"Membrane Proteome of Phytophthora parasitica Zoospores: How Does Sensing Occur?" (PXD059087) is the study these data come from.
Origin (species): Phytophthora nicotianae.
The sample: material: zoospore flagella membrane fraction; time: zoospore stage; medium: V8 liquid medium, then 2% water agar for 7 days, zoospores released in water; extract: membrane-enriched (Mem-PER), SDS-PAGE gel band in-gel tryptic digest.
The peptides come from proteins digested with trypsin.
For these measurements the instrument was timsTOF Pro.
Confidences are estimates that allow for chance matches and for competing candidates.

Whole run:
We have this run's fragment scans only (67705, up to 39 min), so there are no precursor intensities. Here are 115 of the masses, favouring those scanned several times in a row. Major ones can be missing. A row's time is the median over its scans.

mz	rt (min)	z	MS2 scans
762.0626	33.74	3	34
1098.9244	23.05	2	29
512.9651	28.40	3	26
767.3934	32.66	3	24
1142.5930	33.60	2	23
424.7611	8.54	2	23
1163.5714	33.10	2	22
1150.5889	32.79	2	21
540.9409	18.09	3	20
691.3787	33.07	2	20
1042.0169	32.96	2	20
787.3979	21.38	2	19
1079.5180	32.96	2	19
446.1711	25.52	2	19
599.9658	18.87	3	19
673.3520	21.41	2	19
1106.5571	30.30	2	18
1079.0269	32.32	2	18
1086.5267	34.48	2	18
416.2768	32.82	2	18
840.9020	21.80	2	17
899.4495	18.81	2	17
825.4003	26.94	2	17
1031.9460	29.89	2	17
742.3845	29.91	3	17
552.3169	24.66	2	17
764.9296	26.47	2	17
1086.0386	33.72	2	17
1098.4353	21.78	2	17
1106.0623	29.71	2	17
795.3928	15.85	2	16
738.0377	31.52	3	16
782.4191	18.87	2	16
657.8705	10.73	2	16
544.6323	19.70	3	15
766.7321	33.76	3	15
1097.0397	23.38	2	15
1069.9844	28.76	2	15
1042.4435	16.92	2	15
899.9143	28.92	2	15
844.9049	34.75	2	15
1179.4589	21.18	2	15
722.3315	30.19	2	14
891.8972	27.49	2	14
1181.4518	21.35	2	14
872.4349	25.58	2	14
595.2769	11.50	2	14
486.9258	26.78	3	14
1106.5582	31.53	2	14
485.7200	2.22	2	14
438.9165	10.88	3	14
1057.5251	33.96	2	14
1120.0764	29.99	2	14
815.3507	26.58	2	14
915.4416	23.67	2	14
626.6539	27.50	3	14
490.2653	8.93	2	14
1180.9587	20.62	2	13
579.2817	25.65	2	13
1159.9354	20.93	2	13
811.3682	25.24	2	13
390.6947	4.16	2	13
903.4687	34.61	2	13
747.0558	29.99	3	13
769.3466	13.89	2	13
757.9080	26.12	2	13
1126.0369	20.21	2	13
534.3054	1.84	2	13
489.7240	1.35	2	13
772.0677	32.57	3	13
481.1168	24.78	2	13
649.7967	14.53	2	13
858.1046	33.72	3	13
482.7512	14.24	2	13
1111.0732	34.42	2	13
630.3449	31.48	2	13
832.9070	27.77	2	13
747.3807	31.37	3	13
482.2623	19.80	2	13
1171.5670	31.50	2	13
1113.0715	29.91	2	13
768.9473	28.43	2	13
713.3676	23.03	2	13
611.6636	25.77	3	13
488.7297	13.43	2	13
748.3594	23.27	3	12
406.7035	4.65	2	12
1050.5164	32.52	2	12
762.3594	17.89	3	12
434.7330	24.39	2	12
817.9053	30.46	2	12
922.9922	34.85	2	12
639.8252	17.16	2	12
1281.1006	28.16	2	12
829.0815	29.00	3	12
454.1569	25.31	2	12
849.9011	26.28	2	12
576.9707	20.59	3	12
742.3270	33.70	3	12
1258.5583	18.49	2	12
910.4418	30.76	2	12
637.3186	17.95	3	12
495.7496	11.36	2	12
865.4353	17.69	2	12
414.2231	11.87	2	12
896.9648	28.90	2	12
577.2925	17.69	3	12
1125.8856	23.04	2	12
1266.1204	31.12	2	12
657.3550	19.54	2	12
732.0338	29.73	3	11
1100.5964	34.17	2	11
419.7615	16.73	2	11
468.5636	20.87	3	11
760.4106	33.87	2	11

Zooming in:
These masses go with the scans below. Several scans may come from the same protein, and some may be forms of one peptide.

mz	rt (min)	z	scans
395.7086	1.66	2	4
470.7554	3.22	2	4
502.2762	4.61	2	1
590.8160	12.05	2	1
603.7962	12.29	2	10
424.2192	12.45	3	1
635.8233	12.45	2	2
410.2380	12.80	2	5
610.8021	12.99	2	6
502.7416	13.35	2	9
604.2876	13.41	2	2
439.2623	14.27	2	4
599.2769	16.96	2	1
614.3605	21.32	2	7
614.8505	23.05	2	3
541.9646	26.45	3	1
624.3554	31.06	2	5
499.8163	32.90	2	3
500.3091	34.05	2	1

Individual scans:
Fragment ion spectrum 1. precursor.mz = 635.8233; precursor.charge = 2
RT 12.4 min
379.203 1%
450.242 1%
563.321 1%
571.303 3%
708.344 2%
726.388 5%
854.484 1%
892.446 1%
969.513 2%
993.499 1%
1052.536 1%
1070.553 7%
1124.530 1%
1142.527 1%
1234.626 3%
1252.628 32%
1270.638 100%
Best candidate: EATDKYIATMK 0.99
Source protein: ATP synthase (E/31 kDa) subunit (L914_10151, W2IVP1)
Labelled peaks: 379.203 is y3 +TMK, 450.242 is y4 +A, 563.321 is y5 +I, 726.388 is y6 +Y, 854.484 is y7 +K, 969.513 is y8 +D, 1070.553 is y9 +T, 571.303 is y10^2+ +A, 892.446 is b8, 993.499 is b9 +T, 1124.530 is b10 +M, 1270.638 is p

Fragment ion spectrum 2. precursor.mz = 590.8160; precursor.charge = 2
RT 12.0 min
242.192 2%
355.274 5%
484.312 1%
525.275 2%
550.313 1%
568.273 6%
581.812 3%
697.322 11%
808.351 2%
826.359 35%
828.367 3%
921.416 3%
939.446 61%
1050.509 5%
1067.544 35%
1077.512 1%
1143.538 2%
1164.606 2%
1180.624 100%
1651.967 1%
Best candidate: IKIQ[+0.9840]EEYTR 0.99
Source protein: ATP synthase (E/31 kDa) subunit (L914_10151, W2IVP1)
Labelled peaks: 568.273 is y4, 697.322 is y5 +E, 826.359 is y6 +Q[+0.9840], 939.446 is y7 +I, 1067.544 is y8 +K, 355.274 is b3 +IKI, 484.312 is b4 +Q[+0.9840], 808.351 is y6-18, 921.416 is y7-18, 1050.509 is y8-17, 525.275 is y8-18^2+, 581.812 is p-18^2+, 1180.624 is p

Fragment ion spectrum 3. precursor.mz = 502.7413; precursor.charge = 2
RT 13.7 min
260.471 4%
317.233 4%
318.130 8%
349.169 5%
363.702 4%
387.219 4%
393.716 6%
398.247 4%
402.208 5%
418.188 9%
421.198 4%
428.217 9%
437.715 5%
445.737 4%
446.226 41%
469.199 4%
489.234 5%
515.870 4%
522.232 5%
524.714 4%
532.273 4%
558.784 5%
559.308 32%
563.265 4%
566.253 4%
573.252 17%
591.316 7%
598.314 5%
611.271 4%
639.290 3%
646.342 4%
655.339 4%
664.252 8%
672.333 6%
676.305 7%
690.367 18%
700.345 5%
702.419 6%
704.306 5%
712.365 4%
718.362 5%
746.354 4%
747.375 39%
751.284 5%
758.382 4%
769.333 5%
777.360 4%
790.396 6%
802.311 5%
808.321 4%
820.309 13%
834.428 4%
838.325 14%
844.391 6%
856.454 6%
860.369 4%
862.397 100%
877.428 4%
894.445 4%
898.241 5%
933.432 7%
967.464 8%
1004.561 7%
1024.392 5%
Best candidate: AADGMLPDSK 0.99
Source protein: ATP synthase (E/31 kDa) subunit (L914_10151, W2IVP1)
Labelled peaks: 349.169 is y3 +DSK, 446.226 is y4 +P, 559.308 is y5 +L, 747.375 is y7 +GM, 862.397 is y8 +D, 933.432 is y9 +A, 428.217 is y4-18, 672.333 is y6-18, 844.391 is y8-18

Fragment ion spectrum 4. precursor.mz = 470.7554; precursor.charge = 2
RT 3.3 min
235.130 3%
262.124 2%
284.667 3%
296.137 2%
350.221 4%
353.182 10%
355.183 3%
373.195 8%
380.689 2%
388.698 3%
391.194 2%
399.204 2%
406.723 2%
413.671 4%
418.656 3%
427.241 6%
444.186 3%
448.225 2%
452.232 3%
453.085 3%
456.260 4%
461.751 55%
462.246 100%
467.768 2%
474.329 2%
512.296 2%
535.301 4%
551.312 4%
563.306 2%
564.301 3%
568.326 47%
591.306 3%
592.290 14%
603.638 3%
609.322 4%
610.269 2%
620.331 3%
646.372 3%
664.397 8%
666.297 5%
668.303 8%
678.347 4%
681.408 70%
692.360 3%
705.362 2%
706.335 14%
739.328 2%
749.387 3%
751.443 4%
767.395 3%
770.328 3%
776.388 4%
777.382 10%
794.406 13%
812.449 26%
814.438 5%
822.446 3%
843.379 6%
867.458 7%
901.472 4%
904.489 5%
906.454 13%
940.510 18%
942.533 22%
Best candidate: QMLVHNAK 0.99
Source protein: ATP synthase (E/31 kDa) subunit (L914_10151, W2IVP1)
Labelled peaks: 235.130 is y4^2+, 568.326 is y5 +V, 284.667 is y5^2+, 681.408 is y6 +L, 812.449 is y7 +M, 406.723 is y7^2+, 373.195 is b3 +QML, 609.322 is b5 +VH, 794.406 is b7 +NA, 452.232 is y4-17, 355.183 is b3-18, 591.306 is b5-18, 592.290 is b5-17, 705.362 is b6-18, 706.335 is b6-17, 353.182 is b6-18^2+, 776.388 is b7-18, 777.382 is b7-17, 388.698 is b7-18^2+, 461.751 is p-18^2+, 462.246 is p-17^2+, 940.510 is p, 350.221 is internal LVH

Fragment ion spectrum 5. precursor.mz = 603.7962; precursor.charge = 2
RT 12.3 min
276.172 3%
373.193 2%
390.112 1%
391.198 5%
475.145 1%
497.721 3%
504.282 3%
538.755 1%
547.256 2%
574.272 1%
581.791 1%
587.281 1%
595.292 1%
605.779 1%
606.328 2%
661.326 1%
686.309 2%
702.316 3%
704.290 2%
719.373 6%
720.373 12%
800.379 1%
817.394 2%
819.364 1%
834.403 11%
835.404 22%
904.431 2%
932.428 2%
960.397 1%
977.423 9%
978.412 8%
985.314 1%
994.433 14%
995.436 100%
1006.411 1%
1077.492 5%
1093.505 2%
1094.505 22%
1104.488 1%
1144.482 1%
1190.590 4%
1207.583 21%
Best candidate: IVC[+57.0215]DNTLDTR 0.99
Source protein: ATP synthase (E/31 kDa) subunit (L914_10151, W2IVP1)
Labelled peaks: 276.172 is y2 +TR, 391.198 is y3 +D, 504.282 is y4 +L, 719.373 is y6 +NT, 834.403 is y7 +D, 994.433 is y8 +C[+57.0215], 497.721 is y8^2+, 1093.505 is y9 +V, 547.256 is y9^2+, 373.193 is b3 +IVC[+57.0215]

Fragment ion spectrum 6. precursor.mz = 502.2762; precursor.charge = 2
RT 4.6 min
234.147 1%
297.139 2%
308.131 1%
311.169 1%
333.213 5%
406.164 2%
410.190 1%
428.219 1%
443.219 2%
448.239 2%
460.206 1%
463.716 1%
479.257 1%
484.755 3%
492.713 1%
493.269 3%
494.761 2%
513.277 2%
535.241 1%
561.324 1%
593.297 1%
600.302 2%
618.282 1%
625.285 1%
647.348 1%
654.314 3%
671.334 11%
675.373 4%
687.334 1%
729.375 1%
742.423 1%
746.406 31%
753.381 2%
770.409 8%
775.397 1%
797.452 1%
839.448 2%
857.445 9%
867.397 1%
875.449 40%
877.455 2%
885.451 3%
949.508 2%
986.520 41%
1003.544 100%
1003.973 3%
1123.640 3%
Best candidate: KEANLDVSK 0.99
Source protein: ATP synthase (E/31 kDa) subunit (L914_10151, W2IVP1)
Labelled peaks: 234.147 is y2 +SK, 333.213 is y3 +V, 448.239 is y4 +D, 561.324 is y5 +L, 675.373 is y6 +N, 746.406 is y7 +A, 875.449 is y8 +E, 443.219 is b4, 671.334 is b6 +LD, 770.409 is b7 +V, 857.445 is b8 +S, 729.375 is y7-17, 311.169 is b3-18, 654.314 is b6-17, 753.381 is b7-17, 493.269 is p-18^2+, 1003.544 is p

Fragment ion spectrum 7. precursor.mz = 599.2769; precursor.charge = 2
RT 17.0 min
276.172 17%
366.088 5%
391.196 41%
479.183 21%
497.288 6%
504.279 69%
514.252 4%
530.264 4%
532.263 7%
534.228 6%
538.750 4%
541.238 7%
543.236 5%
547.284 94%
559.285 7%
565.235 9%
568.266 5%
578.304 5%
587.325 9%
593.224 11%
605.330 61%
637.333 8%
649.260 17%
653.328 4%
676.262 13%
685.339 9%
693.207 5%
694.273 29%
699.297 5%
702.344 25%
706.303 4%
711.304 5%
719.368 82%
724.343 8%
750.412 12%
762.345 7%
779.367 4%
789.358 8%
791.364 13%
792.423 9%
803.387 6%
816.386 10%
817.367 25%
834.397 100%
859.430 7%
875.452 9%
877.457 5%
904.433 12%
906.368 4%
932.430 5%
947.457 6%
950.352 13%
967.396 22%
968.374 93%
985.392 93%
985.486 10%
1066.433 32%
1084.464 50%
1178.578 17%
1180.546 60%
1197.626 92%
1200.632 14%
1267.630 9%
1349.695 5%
Against scan 5, this peptide measures about 9.04 Da lighter. Recurring here: scan 5's y2, y3, y4, y6 and y7. Moved by the same mass: scan 5's y8 to 985.392, y9 to 1084.464.
Best candidate: IVC[+47.9847]DNTLDTR 0.90
Source protein: ATP synthase (E/31 kDa) subunit (L914_10151, W2IVP1)
Labelled peaks: 276.172 is y2 +TR, 391.196 is y3 +D, 504.279 is y4 +L, 605.330 is y5 +T, 719.368 is y6 +N, 834.397 is y7 +D, 985.392 is y8 +C[+47.9847], 1084.464 is y9 +V, 479.183 is b4, 593.224 is b5 +N, 694.273 is b6 +T, 587.325 is y5-18, 702.344 is y6-17, 816.386 is y7-18, 817.367 is y7-17, 968.374 is y8-17, 534.228 is y9-17^2+, 676.262 is b6-18, 789.358 is b7-18

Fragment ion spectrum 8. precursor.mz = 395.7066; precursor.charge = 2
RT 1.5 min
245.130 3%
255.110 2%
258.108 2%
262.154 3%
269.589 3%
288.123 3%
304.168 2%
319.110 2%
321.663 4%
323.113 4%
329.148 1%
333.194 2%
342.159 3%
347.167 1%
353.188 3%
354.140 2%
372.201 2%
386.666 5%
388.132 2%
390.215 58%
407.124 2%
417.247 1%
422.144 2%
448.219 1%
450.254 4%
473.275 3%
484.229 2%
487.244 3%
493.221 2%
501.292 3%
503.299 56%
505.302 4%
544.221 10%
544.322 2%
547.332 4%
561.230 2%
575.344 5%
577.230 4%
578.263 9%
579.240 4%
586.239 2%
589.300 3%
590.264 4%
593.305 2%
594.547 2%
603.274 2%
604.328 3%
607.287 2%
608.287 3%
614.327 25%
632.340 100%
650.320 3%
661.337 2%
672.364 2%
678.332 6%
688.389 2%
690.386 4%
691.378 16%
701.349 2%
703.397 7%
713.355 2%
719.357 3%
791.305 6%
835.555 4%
Best candidate: SAEIGASR 0.90
Source protein: ATP synthase (E/31 kDa) subunit (L914_10151, W2IVP1)
Labelled peaks: 262.154 is y2 +SR, 333.194 is y3 +A, 390.215 is y4 +G, 503.299 is y5 +I, 632.340 is y6 +E, 288.123 is b3 +SAE, 245.130 is y2-17, 372.201 is y4-18, 614.327 is y6-18

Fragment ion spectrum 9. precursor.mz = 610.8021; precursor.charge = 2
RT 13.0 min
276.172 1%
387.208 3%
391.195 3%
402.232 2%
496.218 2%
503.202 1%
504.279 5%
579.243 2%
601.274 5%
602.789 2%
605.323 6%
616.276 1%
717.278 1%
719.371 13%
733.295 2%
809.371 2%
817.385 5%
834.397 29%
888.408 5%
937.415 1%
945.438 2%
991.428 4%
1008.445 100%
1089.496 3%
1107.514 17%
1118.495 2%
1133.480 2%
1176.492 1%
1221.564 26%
Against scan 5, the neutral mass is about 14.01 Da heavier. Shared peaks include that scan's y3, y4, y6 and y7. Shifted by that mass: scan 5's b3 to 387.208, y8 to 1008.445, y9 to 1107.514.
Best candidate: IVC[+71.0371]DNTLDTR 0.75
Source protein: ATP synthase (E/31 kDa) subunit (L914_10151, W2IVP1), if the peptide is right
Labelled peaks: 391.195 is y3 +DTR, 504.279 is y4 +L, 605.323 is y5 +T, 719.371 is y6 +N, 834.397 is y7 +D, 1008.445 is y8 +C[+71.0371], 1107.514 is y9 +V, 387.208 is b3 +IVC[+71.0371], 616.276 is b5 +DN, 945.438 is b8 +TLD, 496.218 is y8-17^2+, 1089.496 is y9-18

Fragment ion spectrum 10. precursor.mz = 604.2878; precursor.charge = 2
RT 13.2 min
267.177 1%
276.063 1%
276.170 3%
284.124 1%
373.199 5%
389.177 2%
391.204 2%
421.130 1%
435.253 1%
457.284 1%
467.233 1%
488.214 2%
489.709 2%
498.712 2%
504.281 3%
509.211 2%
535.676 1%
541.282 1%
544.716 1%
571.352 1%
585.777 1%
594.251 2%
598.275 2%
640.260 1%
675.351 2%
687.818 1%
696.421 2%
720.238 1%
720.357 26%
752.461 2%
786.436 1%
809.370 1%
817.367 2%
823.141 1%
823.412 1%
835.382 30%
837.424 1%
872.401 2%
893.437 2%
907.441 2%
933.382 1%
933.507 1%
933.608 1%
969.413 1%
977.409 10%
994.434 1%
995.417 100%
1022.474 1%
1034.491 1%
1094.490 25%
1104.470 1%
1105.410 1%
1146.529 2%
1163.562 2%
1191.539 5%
Against scan 5, this peptide measures about 0.98 Da heavier. The peaks in common include that scan's b3, y2 and y4. Shifted by that mass: that scan's y6 to 720.357, y7 to 835.382, y8 to 995.417, y9 to 1094.490.
Best candidate: IVC[+57.0215]DN[+0.9840]TLDTR 0.95
Source protein: ATP synthase (E/31 kDa) subunit (L914_10151, W2IVP1)
Labelled peaks: 276.170 is y2 +TR, 504.281 is y4 +LD, 720.357 is y6 +N[+0.9840]T, 835.382 is y7 +D, 995.417 is y8 +C[+57.0215], 1094.490 is y9 +V, 373.199 is b3 +IVC[+57.0215], 488.214 is b4 +D, 817.367 is b7 +N[+0.9840]TL, 977.409 is y8-18

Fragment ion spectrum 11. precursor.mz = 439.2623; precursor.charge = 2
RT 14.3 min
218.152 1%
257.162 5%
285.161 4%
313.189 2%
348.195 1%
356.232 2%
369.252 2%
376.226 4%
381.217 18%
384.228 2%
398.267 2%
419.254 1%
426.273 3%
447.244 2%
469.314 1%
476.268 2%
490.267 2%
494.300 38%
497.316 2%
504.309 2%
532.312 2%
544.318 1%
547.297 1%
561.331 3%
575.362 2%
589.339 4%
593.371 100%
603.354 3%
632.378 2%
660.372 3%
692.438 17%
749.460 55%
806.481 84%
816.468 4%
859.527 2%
Best candidate: AGGVVLYAK 0.99
Source protein: ATP synthase (E/31 kDa) subunit (L914_10151, W2IVP1)
Labelled peaks: 218.152 is y2 +AK, 381.217 is y3 +Y, 494.300 is y4 +L, 593.371 is y5 +V, 692.438 is y6 +V, 749.460 is y7 +G, 806.481 is y8 +G, 285.161 is b4, 384.228 is b5 +V, 497.316 is b6 +L, 660.372 is b7 +Y, 257.162 is a4, 356.232 is a5, 469.314 is a6, 632.378 is a7, 313.189 is internal GGVV, 348.195 is internal LYA, 369.252 is internal GVVL, 376.226 is internal VLY

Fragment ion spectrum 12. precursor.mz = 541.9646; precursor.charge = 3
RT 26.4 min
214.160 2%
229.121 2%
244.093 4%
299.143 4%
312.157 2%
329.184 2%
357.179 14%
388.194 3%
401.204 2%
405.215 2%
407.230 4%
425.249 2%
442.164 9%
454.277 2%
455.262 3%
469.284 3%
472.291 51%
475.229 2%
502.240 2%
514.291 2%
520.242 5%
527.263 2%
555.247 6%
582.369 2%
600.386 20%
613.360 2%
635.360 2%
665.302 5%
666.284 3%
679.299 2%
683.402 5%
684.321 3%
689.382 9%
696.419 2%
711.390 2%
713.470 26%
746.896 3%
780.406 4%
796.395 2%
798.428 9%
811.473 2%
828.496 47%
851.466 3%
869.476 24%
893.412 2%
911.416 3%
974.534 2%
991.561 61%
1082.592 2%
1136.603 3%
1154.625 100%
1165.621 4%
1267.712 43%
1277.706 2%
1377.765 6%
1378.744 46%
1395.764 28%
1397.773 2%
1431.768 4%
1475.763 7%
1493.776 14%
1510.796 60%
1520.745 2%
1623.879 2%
Best candidate: LDQIYYDLKPTVR 0.99
Source protein: ATP synthase (E/31 kDa) subunit (L914_10151, W2IVP1)
Labelled peaks: 472.291 is y4, 600.386 is y5 +K, 713.470 is y6 +L, 828.496 is y7 +D, 991.561 is y8 +Y, 1154.625 is y9 +Y, 1267.712 is y10 +I, 1395.764 is y11 +Q, 1510.796 is y12 +D, 229.121 is b2 +LD, 357.179 is b3 +Q, 796.395 is b6 +IYY, 911.416 is b7 +D, 454.277 is y4-18, 455.262 is y4-17, 582.369 is y5-18, 811.473 is y7-17, 974.534 is y8-17, 1136.603 is y9-18, 1377.765 is y11-18, 1378.744 is y11-17, 689.382 is y11-18^2+, 1493.776 is y12-17, 746.896 is y12-18^2+, 893.412 is b7-18, 1431.768 is b12-18, 329.184 is a3, 1623.879 is p, 244.093 is internal DQ, 405.215 is internal QIY, 442.164 is internal YYD, 520.242 is internal DQIY, 555.247 is internal IYYD

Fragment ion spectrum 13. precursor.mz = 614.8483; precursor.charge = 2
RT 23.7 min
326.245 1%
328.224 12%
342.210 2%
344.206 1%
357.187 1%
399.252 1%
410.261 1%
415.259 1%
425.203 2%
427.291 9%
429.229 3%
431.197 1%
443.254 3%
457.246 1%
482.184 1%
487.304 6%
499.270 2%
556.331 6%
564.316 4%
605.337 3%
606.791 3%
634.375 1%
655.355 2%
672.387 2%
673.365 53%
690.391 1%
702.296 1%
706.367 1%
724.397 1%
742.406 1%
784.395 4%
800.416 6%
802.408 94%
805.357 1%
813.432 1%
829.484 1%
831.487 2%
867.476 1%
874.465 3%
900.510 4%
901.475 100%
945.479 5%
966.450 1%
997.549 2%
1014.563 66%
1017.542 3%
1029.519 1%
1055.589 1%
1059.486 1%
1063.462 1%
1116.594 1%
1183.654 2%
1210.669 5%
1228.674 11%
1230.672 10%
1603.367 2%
Best candidate: TLIVEGQ[+0.9840]AQLR 0.98
Source protein: ATP synthase (E/31 kDa) subunit (L914_10151, W2IVP1)
Labelled peaks: 487.304 is y4, 673.365 is y6 +GQ[+0.9840], 802.408 is y7 +E, 901.475 is y8 +V, 1014.563 is y9 +I, 564.316 is y10^2+ +L, 328.224 is b3 +TLI, 427.291 is b4 +V, 556.331 is b5 +E, 742.406 is b7 +GQ[+0.9840], 813.432 is b8 +A, 784.395 is y7-18, 997.549 is y9-17, 499.270 is y9-17^2+, 724.397 is b7-18, 326.245 is internal LIV

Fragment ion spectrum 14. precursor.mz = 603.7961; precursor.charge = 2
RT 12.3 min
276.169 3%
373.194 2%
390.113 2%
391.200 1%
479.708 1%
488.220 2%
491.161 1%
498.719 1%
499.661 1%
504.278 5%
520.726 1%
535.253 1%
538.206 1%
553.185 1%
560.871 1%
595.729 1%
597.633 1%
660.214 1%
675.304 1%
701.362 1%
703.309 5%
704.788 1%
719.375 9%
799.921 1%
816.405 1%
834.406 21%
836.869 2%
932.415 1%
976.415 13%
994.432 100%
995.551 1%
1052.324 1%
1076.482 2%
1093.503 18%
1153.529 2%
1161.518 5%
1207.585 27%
The same precursor as scan 5 and at about the same time. The peaks in common include that scan's b3, y2, y3, y4, y6, y7, y8 and y9.
Best candidate: IVC[+57.0215]DNTLDTR 0.99
Source protein: ATP synthase (E/31 kDa) subunit (L914_10151, W2IVP1)
Labelled peaks: 276.169 is y2 +TR, 391.200 is y3 +D, 504.278 is y4 +L, 719.375 is y6 +NT, 834.406 is y7 +D, 994.432 is y8 +C[+57.0215], 1093.503 is y9 +V, 373.194 is b3 +IVC[+57.0215], 488.220 is b4 +D, 703.309 is b6 +NT, 816.405 is b7 +L, 701.362 is y6-18, 976.415 is y8-18, 1076.482 is y9-17, 390.113 is internal C[+57.0215]DN, 491.161 is internal C[+57.0215]DNT

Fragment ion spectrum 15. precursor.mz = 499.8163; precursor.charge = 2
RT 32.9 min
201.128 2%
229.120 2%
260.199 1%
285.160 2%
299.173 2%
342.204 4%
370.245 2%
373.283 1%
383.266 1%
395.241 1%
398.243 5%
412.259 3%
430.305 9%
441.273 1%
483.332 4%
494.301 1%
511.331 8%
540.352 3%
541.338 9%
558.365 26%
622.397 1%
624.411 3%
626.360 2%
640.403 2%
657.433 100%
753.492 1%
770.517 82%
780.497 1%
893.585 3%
Best candidate: DLIVQGLIK 0.99
Source protein: ATP synthase (E/31 kDa) subunit (L914_10151, W2IVP1)
Labelled peaks: 260.199 is y2 +IK, 373.283 is y3 +L, 430.305 is y4 +G, 558.365 is y5 +Q, 657.433 is y6 +V, 770.517 is y7 +I, 229.120 is b2 +DL, 342.204 is b3 +I, 441.273 is b4 +V, 626.360 is b6 +QG, 541.338 is y5-17, 640.403 is y6-17, 753.492 is y7-17, 285.160 is internal VQG, 299.173 is internal QGL, 398.243 is internal IVQG, 412.259 is internal QGLI

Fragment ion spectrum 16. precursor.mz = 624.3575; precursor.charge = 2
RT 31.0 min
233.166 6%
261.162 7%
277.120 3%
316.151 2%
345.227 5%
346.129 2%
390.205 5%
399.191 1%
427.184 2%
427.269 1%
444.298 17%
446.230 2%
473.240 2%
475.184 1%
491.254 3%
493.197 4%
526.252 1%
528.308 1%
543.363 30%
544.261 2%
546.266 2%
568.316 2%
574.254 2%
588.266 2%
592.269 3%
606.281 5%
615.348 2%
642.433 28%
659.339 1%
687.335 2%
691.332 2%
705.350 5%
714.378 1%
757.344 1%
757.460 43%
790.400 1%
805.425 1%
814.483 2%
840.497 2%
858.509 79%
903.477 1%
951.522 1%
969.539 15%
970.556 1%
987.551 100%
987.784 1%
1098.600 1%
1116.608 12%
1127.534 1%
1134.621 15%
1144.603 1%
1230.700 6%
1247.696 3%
Best candidate: LFETDVVVAVR 0.99
Source protein: ATP synthase (E/31 kDa) subunit (L914_10151, W2IVP1)
Labelled peaks: 345.227 is y3 +AVR, 444.298 is y4 +V, 543.363 is y5 +V, 642.433 is y6 +V, 757.460 is y7 +D, 858.509 is y8 +T, 987.551 is y9 +E, 1134.621 is y10 +F, 261.162 is b2 +LF, 390.205 is b3 +E, 491.254 is b4 +T, 606.281 is b5 +D, 705.350 is b6 +V, 427.269 is y4-17, 840.497 is y8-18, 969.539 is y9-18, 1116.608 is y10-18, 473.240 is b4-18, 588.266 is b5-18, 687.335 is b6-18, 233.166 is a2, 615.348 is p-18^2+, 277.120 is internal FE, 316.151 is internal TDV, 346.129 is internal ETD, 493.197 is internal FETD

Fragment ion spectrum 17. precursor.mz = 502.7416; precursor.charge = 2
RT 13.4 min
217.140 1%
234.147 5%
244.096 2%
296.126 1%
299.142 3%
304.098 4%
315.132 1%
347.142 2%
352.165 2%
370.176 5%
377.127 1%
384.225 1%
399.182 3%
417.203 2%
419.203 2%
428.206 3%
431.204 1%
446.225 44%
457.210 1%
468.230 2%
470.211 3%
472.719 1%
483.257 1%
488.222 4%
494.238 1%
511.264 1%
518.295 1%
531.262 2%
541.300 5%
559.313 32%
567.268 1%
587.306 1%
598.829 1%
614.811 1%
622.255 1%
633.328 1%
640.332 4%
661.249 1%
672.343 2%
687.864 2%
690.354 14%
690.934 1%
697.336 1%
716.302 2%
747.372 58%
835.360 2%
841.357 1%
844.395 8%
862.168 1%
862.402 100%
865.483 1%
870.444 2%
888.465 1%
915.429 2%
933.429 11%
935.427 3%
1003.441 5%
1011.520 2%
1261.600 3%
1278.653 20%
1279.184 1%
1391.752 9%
The same precursor as scan 3 and at about the same time. Recurring here: scan 3's y4, y5, y7, y8 and y9.
Best candidate: AADGMLPDSK 0.99
Source protein: ATP synthase (E/31 kDa) subunit (L914_10151, W2IVP1)
Labelled peaks: 234.147 is y2 +SK, 446.225 is y4 +PD, 559.313 is y5 +L, 690.354 is y6 +M, 747.372 is y7 +G, 862.402 is y8 +D, 933.429 is y9 +A, 315.132 is b4, 541.300 is y5-18, 672.343 is y6-18, 844.395 is y8-18, 915.429 is y9-18, 494.238 is p-17^2+, 244.096 is internal ADG, 304.098 is internal DGM

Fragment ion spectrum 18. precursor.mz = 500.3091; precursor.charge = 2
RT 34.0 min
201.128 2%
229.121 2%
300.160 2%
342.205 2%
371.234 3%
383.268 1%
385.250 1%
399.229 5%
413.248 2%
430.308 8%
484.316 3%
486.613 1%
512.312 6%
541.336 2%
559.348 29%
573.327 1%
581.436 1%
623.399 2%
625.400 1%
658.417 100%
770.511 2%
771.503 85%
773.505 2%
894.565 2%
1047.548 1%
Compared with scan 15, this peptide measures about 0.99 Da heavier. Recurring here: scan 15's b2, b3 and y4. Shifted by that mass: scan 15's y5 to 559.348, y6 to 658.417, y7 to 771.503.
Best candidate: DLIVQ[+0.9840]GLIK 0.99
Source protein: ATP synthase (E/31 kDa) subunit (L914_10151, W2IVP1)
Labelled peaks: 430.308 is y4, 559.348 is y5 +Q[+0.9840], 658.417 is y6 +V, 771.503 is y7 +I, 229.121 is b2 +DL, 342.205 is b3 +I, 201.128 is a2, 300.160 is internal Q[+0.9840]GL, 399.229 is internal IVQ[+0.9840]G

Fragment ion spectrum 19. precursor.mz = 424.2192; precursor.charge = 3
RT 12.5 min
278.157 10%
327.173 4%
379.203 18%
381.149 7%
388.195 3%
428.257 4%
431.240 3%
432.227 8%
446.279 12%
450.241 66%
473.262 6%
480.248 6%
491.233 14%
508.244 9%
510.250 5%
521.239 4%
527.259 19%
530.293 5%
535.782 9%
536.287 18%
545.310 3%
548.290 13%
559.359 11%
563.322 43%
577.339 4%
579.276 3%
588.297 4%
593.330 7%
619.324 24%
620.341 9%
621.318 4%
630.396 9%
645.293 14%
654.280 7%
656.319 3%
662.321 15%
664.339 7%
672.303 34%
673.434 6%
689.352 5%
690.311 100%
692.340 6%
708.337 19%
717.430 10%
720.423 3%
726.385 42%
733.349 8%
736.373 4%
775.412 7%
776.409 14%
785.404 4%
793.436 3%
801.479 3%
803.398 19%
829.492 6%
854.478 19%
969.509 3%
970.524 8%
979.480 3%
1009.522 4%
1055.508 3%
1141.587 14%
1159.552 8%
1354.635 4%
Same neutral mass as scan 1, in a different charge state and at about the same time. Shared peaks include scan 1's y3, y4, y5, y6, y7 and y8.
Best candidate: EATDKYIATMK 0.99
Source protein: ATP synthase (E/31 kDa) subunit (L914_10151, W2IVP1)
Labelled peaks: 278.157 is y2 +MK, 379.203 is y3 +T, 450.241 is y4 +A, 563.322 is y5 +I, 726.385 is y6 +Y, 854.478 is y7 +K, 969.509 is y8 +D, 535.782 is y9^2+ +T, 1141.587 is y10 +A, 432.227 is y4-18, 545.310 is y5-18, 527.259 is y9-17^2+, 690.311 is b6-18, 803.398 is b7-18, 508.244 is internal TDKY

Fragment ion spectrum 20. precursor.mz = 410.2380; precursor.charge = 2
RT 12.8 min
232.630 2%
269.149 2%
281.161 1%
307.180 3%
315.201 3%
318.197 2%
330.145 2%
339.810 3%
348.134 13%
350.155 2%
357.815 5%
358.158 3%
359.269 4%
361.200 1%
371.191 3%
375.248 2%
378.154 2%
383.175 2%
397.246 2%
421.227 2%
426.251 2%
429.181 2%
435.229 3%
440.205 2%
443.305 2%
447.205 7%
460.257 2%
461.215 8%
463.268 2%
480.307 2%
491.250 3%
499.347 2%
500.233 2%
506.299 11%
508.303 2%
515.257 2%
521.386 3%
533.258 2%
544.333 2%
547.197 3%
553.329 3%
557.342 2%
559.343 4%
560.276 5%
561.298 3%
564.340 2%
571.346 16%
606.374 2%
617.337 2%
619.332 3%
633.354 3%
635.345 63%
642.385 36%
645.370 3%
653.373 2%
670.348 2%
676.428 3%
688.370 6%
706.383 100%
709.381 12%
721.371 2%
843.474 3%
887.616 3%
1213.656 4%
Best candidate: LAEM[+15.9949]VLK 0.85
Source protein: ATP synthase (E/31 kDa) subunit (L914_10151, W2IVP1)
Labelled peaks: 359.269 is y3 +VLK, 506.299 is y4 +M[+15.9949], 635.345 is y5 +E, 706.383 is y6 +A, 461.215 is b4, 560.276 is b5 +V, 571.346 is y5-64, 617.337 is y5-18, 642.385 is y6-64, 688.370 is y6-18

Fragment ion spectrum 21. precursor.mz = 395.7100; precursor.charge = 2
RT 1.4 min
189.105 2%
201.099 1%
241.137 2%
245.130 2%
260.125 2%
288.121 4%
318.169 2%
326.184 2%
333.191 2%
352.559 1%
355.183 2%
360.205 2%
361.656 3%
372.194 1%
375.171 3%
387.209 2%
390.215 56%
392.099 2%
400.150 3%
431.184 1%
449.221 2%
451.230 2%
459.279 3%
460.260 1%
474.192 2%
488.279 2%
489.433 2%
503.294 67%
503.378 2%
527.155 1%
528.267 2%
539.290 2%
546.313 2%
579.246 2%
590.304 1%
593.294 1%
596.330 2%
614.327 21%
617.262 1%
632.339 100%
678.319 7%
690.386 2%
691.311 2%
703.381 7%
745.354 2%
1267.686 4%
The same precursor as scan 8 and at about the same time. The peaks in common include scan 8's b3, y3, y4, y5 and y6.
Best candidate: SAEIGASR 0.95
Source protein: ATP synthase (E/31 kDa) subunit (L914_10151, W2IVP1)
Labelled peaks: 333.191 is y3 +ASR, 390.215 is y4 +G, 503.294 is y5 +I, 632.339 is y6 +E, 703.381 is y7 +A, 288.121 is b3 +SAE, 245.130 is y2-17, 372.194 is y4-18, 614.327 is y6-18, 260.125 is a3

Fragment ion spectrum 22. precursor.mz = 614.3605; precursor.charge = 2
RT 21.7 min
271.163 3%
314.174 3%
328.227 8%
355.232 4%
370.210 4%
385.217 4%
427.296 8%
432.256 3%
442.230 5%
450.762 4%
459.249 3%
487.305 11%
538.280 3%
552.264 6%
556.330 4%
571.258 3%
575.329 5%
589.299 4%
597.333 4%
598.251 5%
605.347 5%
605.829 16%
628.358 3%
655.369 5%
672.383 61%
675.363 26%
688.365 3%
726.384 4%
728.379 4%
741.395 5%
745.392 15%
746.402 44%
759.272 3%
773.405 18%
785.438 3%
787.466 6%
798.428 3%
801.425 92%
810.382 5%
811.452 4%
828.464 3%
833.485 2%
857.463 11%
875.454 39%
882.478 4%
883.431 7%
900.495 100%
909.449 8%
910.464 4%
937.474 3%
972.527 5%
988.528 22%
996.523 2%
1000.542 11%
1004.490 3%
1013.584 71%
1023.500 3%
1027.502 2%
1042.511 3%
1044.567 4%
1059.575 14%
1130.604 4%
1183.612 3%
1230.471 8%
Against scan 13, this peptide measures about 0.98 Da lighter. Shared peaks include scan 13's b3, b4, b5 and y4. Shifted by that mass: scan 13's y6 to 672.383, y7 to 801.425, y8 to 900.495, y9 to 1013.584.
Best candidate: TLIVEGQAQLR 0.99
Source protein: ATP synthase (E/31 kDa) subunit (L914_10151, W2IVP1)
Labelled peaks: 487.305 is y4, 672.383 is y6 +GQ, 801.425 is y7 +E, 900.495 is y8 +V, 1013.584 is y9 +I, 328.227 is b3 +TLI, 427.296 is b4 +V, 556.330 is b5 +E, 655.369 is y6-17, 882.478 is y8-18, 442.230 is y8-17^2+, 605.347 is p-18^2+
Probably co-isolated: ALANLGVNVDNK (2+, m/z 614.34): 370.210 is b4, 589.299 is y5, 688.365 is y6, 745.392 is y7

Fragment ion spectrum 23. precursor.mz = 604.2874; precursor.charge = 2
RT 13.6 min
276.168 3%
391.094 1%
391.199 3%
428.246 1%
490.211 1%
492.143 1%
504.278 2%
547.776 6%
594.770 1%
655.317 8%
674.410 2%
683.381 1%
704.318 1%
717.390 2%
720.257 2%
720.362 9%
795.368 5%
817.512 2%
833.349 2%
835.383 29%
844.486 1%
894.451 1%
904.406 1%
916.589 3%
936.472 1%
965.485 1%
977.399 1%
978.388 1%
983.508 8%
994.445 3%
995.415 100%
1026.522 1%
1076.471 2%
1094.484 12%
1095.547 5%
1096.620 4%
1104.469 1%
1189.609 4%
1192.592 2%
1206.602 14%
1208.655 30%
The same precursor as scan 10 and at about the same time. Recurring here: scan 10's y2, y4, y6, y7, y8 and y9.
Best candidate: IVC[+57.0215]DN[+0.9840]TLDTR 0.95
Source protein: ATP synthase (E/31 kDa) subunit (L914_10151, W2IVP1)
Labelled peaks: 276.168 is y2 +TR, 391.199 is y3 +D, 504.278 is y4 +L, 720.362 is y6 +N[+0.9840]T, 835.383 is y7 +D, 995.415 is y8 +C[+57.0215], 1094.484 is y9 +V, 977.399 is y8-18, 978.388 is y8-17, 1076.471 is y9-18, 391.094 is internal C[+57.0215]DN[+0.9840], 492.143 is internal C[+57.0215]DN[+0.9840]T

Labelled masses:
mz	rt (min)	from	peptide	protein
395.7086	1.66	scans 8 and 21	SAEIGASR	ATP synthase (E/31 kDa) subunit (W2IVP1)
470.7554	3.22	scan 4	QMLVHNAK	ATP synthase (E/31 kDa) subunit (W2IVP1)
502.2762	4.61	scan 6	KEANLDVSK	ATP synthase (E/31 kDa) subunit (W2IVP1)
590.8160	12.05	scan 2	IKIQ[+0.9840]EEYTR	ATP synthase (E/31 kDa) subunit (W2IVP1)
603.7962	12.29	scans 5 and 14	IVC[+57.0215]DNTLDTR	ATP synthase (E/31 kDa) subunit (W2IVP1)
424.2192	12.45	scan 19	EATDKYIATMK	ATP synthase (E/31 kDa) subunit (W2IVP1)
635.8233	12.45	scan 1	EATDKYIATMK	ATP synthase (E/31 kDa) subunit (W2IVP1)
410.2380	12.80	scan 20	LAEM[+15.9949]VLK	ATP synthase (E/31 kDa) subunit (W2IVP1)
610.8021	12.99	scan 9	IVC[+71.0371]DNTLDTR (uncertain)	ATP synthase (E/31 kDa) subunit (W2IVP1), if the peptide is right
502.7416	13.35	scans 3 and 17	AADGMLPDSK	ATP synthase (E/31 kDa) subunit (W2IVP1)
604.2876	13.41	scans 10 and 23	IVC[+57.0215]DN[+0.9840]TLDTR	ATP synthase (E/31 kDa) subunit (W2IVP1)
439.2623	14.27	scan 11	AGGVVLYAK	ATP synthase (E/31 kDa) subunit (W2IVP1)
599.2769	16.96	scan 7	IVC[+47.9847]DNTLDTR	ATP synthase (E/31 kDa) subunit (W2IVP1)
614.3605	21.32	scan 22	TLIVEGQAQLR	ATP synthase (E/31 kDa) subunit (W2IVP1)
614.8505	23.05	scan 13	TLIVEGQ[+0.9840]AQLR	ATP synthase (E/31 kDa) subunit (W2IVP1)
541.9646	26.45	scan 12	LDQIYYDLKPTVR	ATP synthase (E/31 kDa) subunit (W2IVP1)
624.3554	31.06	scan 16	LFETDVVVAVR	ATP synthase (E/31 kDa) subunit (W2IVP1)
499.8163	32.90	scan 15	DLIVQGLIK	ATP synthase (E/31 kDa) subunit (W2IVP1)
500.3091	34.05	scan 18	DLIVQ[+0.9840]GLIK	ATP synthase (E/31 kDa) subunit (W2IVP1)

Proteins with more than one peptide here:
- Scans 1, 2, 3, 4, 5, 6, 7, 8, 10, 11, 12, 13, 14, 15, 16, 17, 18, 19, 20, 21, 22 and 23: 13 peptides of ATP synthase (E/31 kDa) subunit (L914_10151, W2IVP1). These scans cover residues 41-57, 71-78, 91-101, 116-135, 141-167, 175-193 and 197-219 of its 226 residues. Scan 9 may belong here too.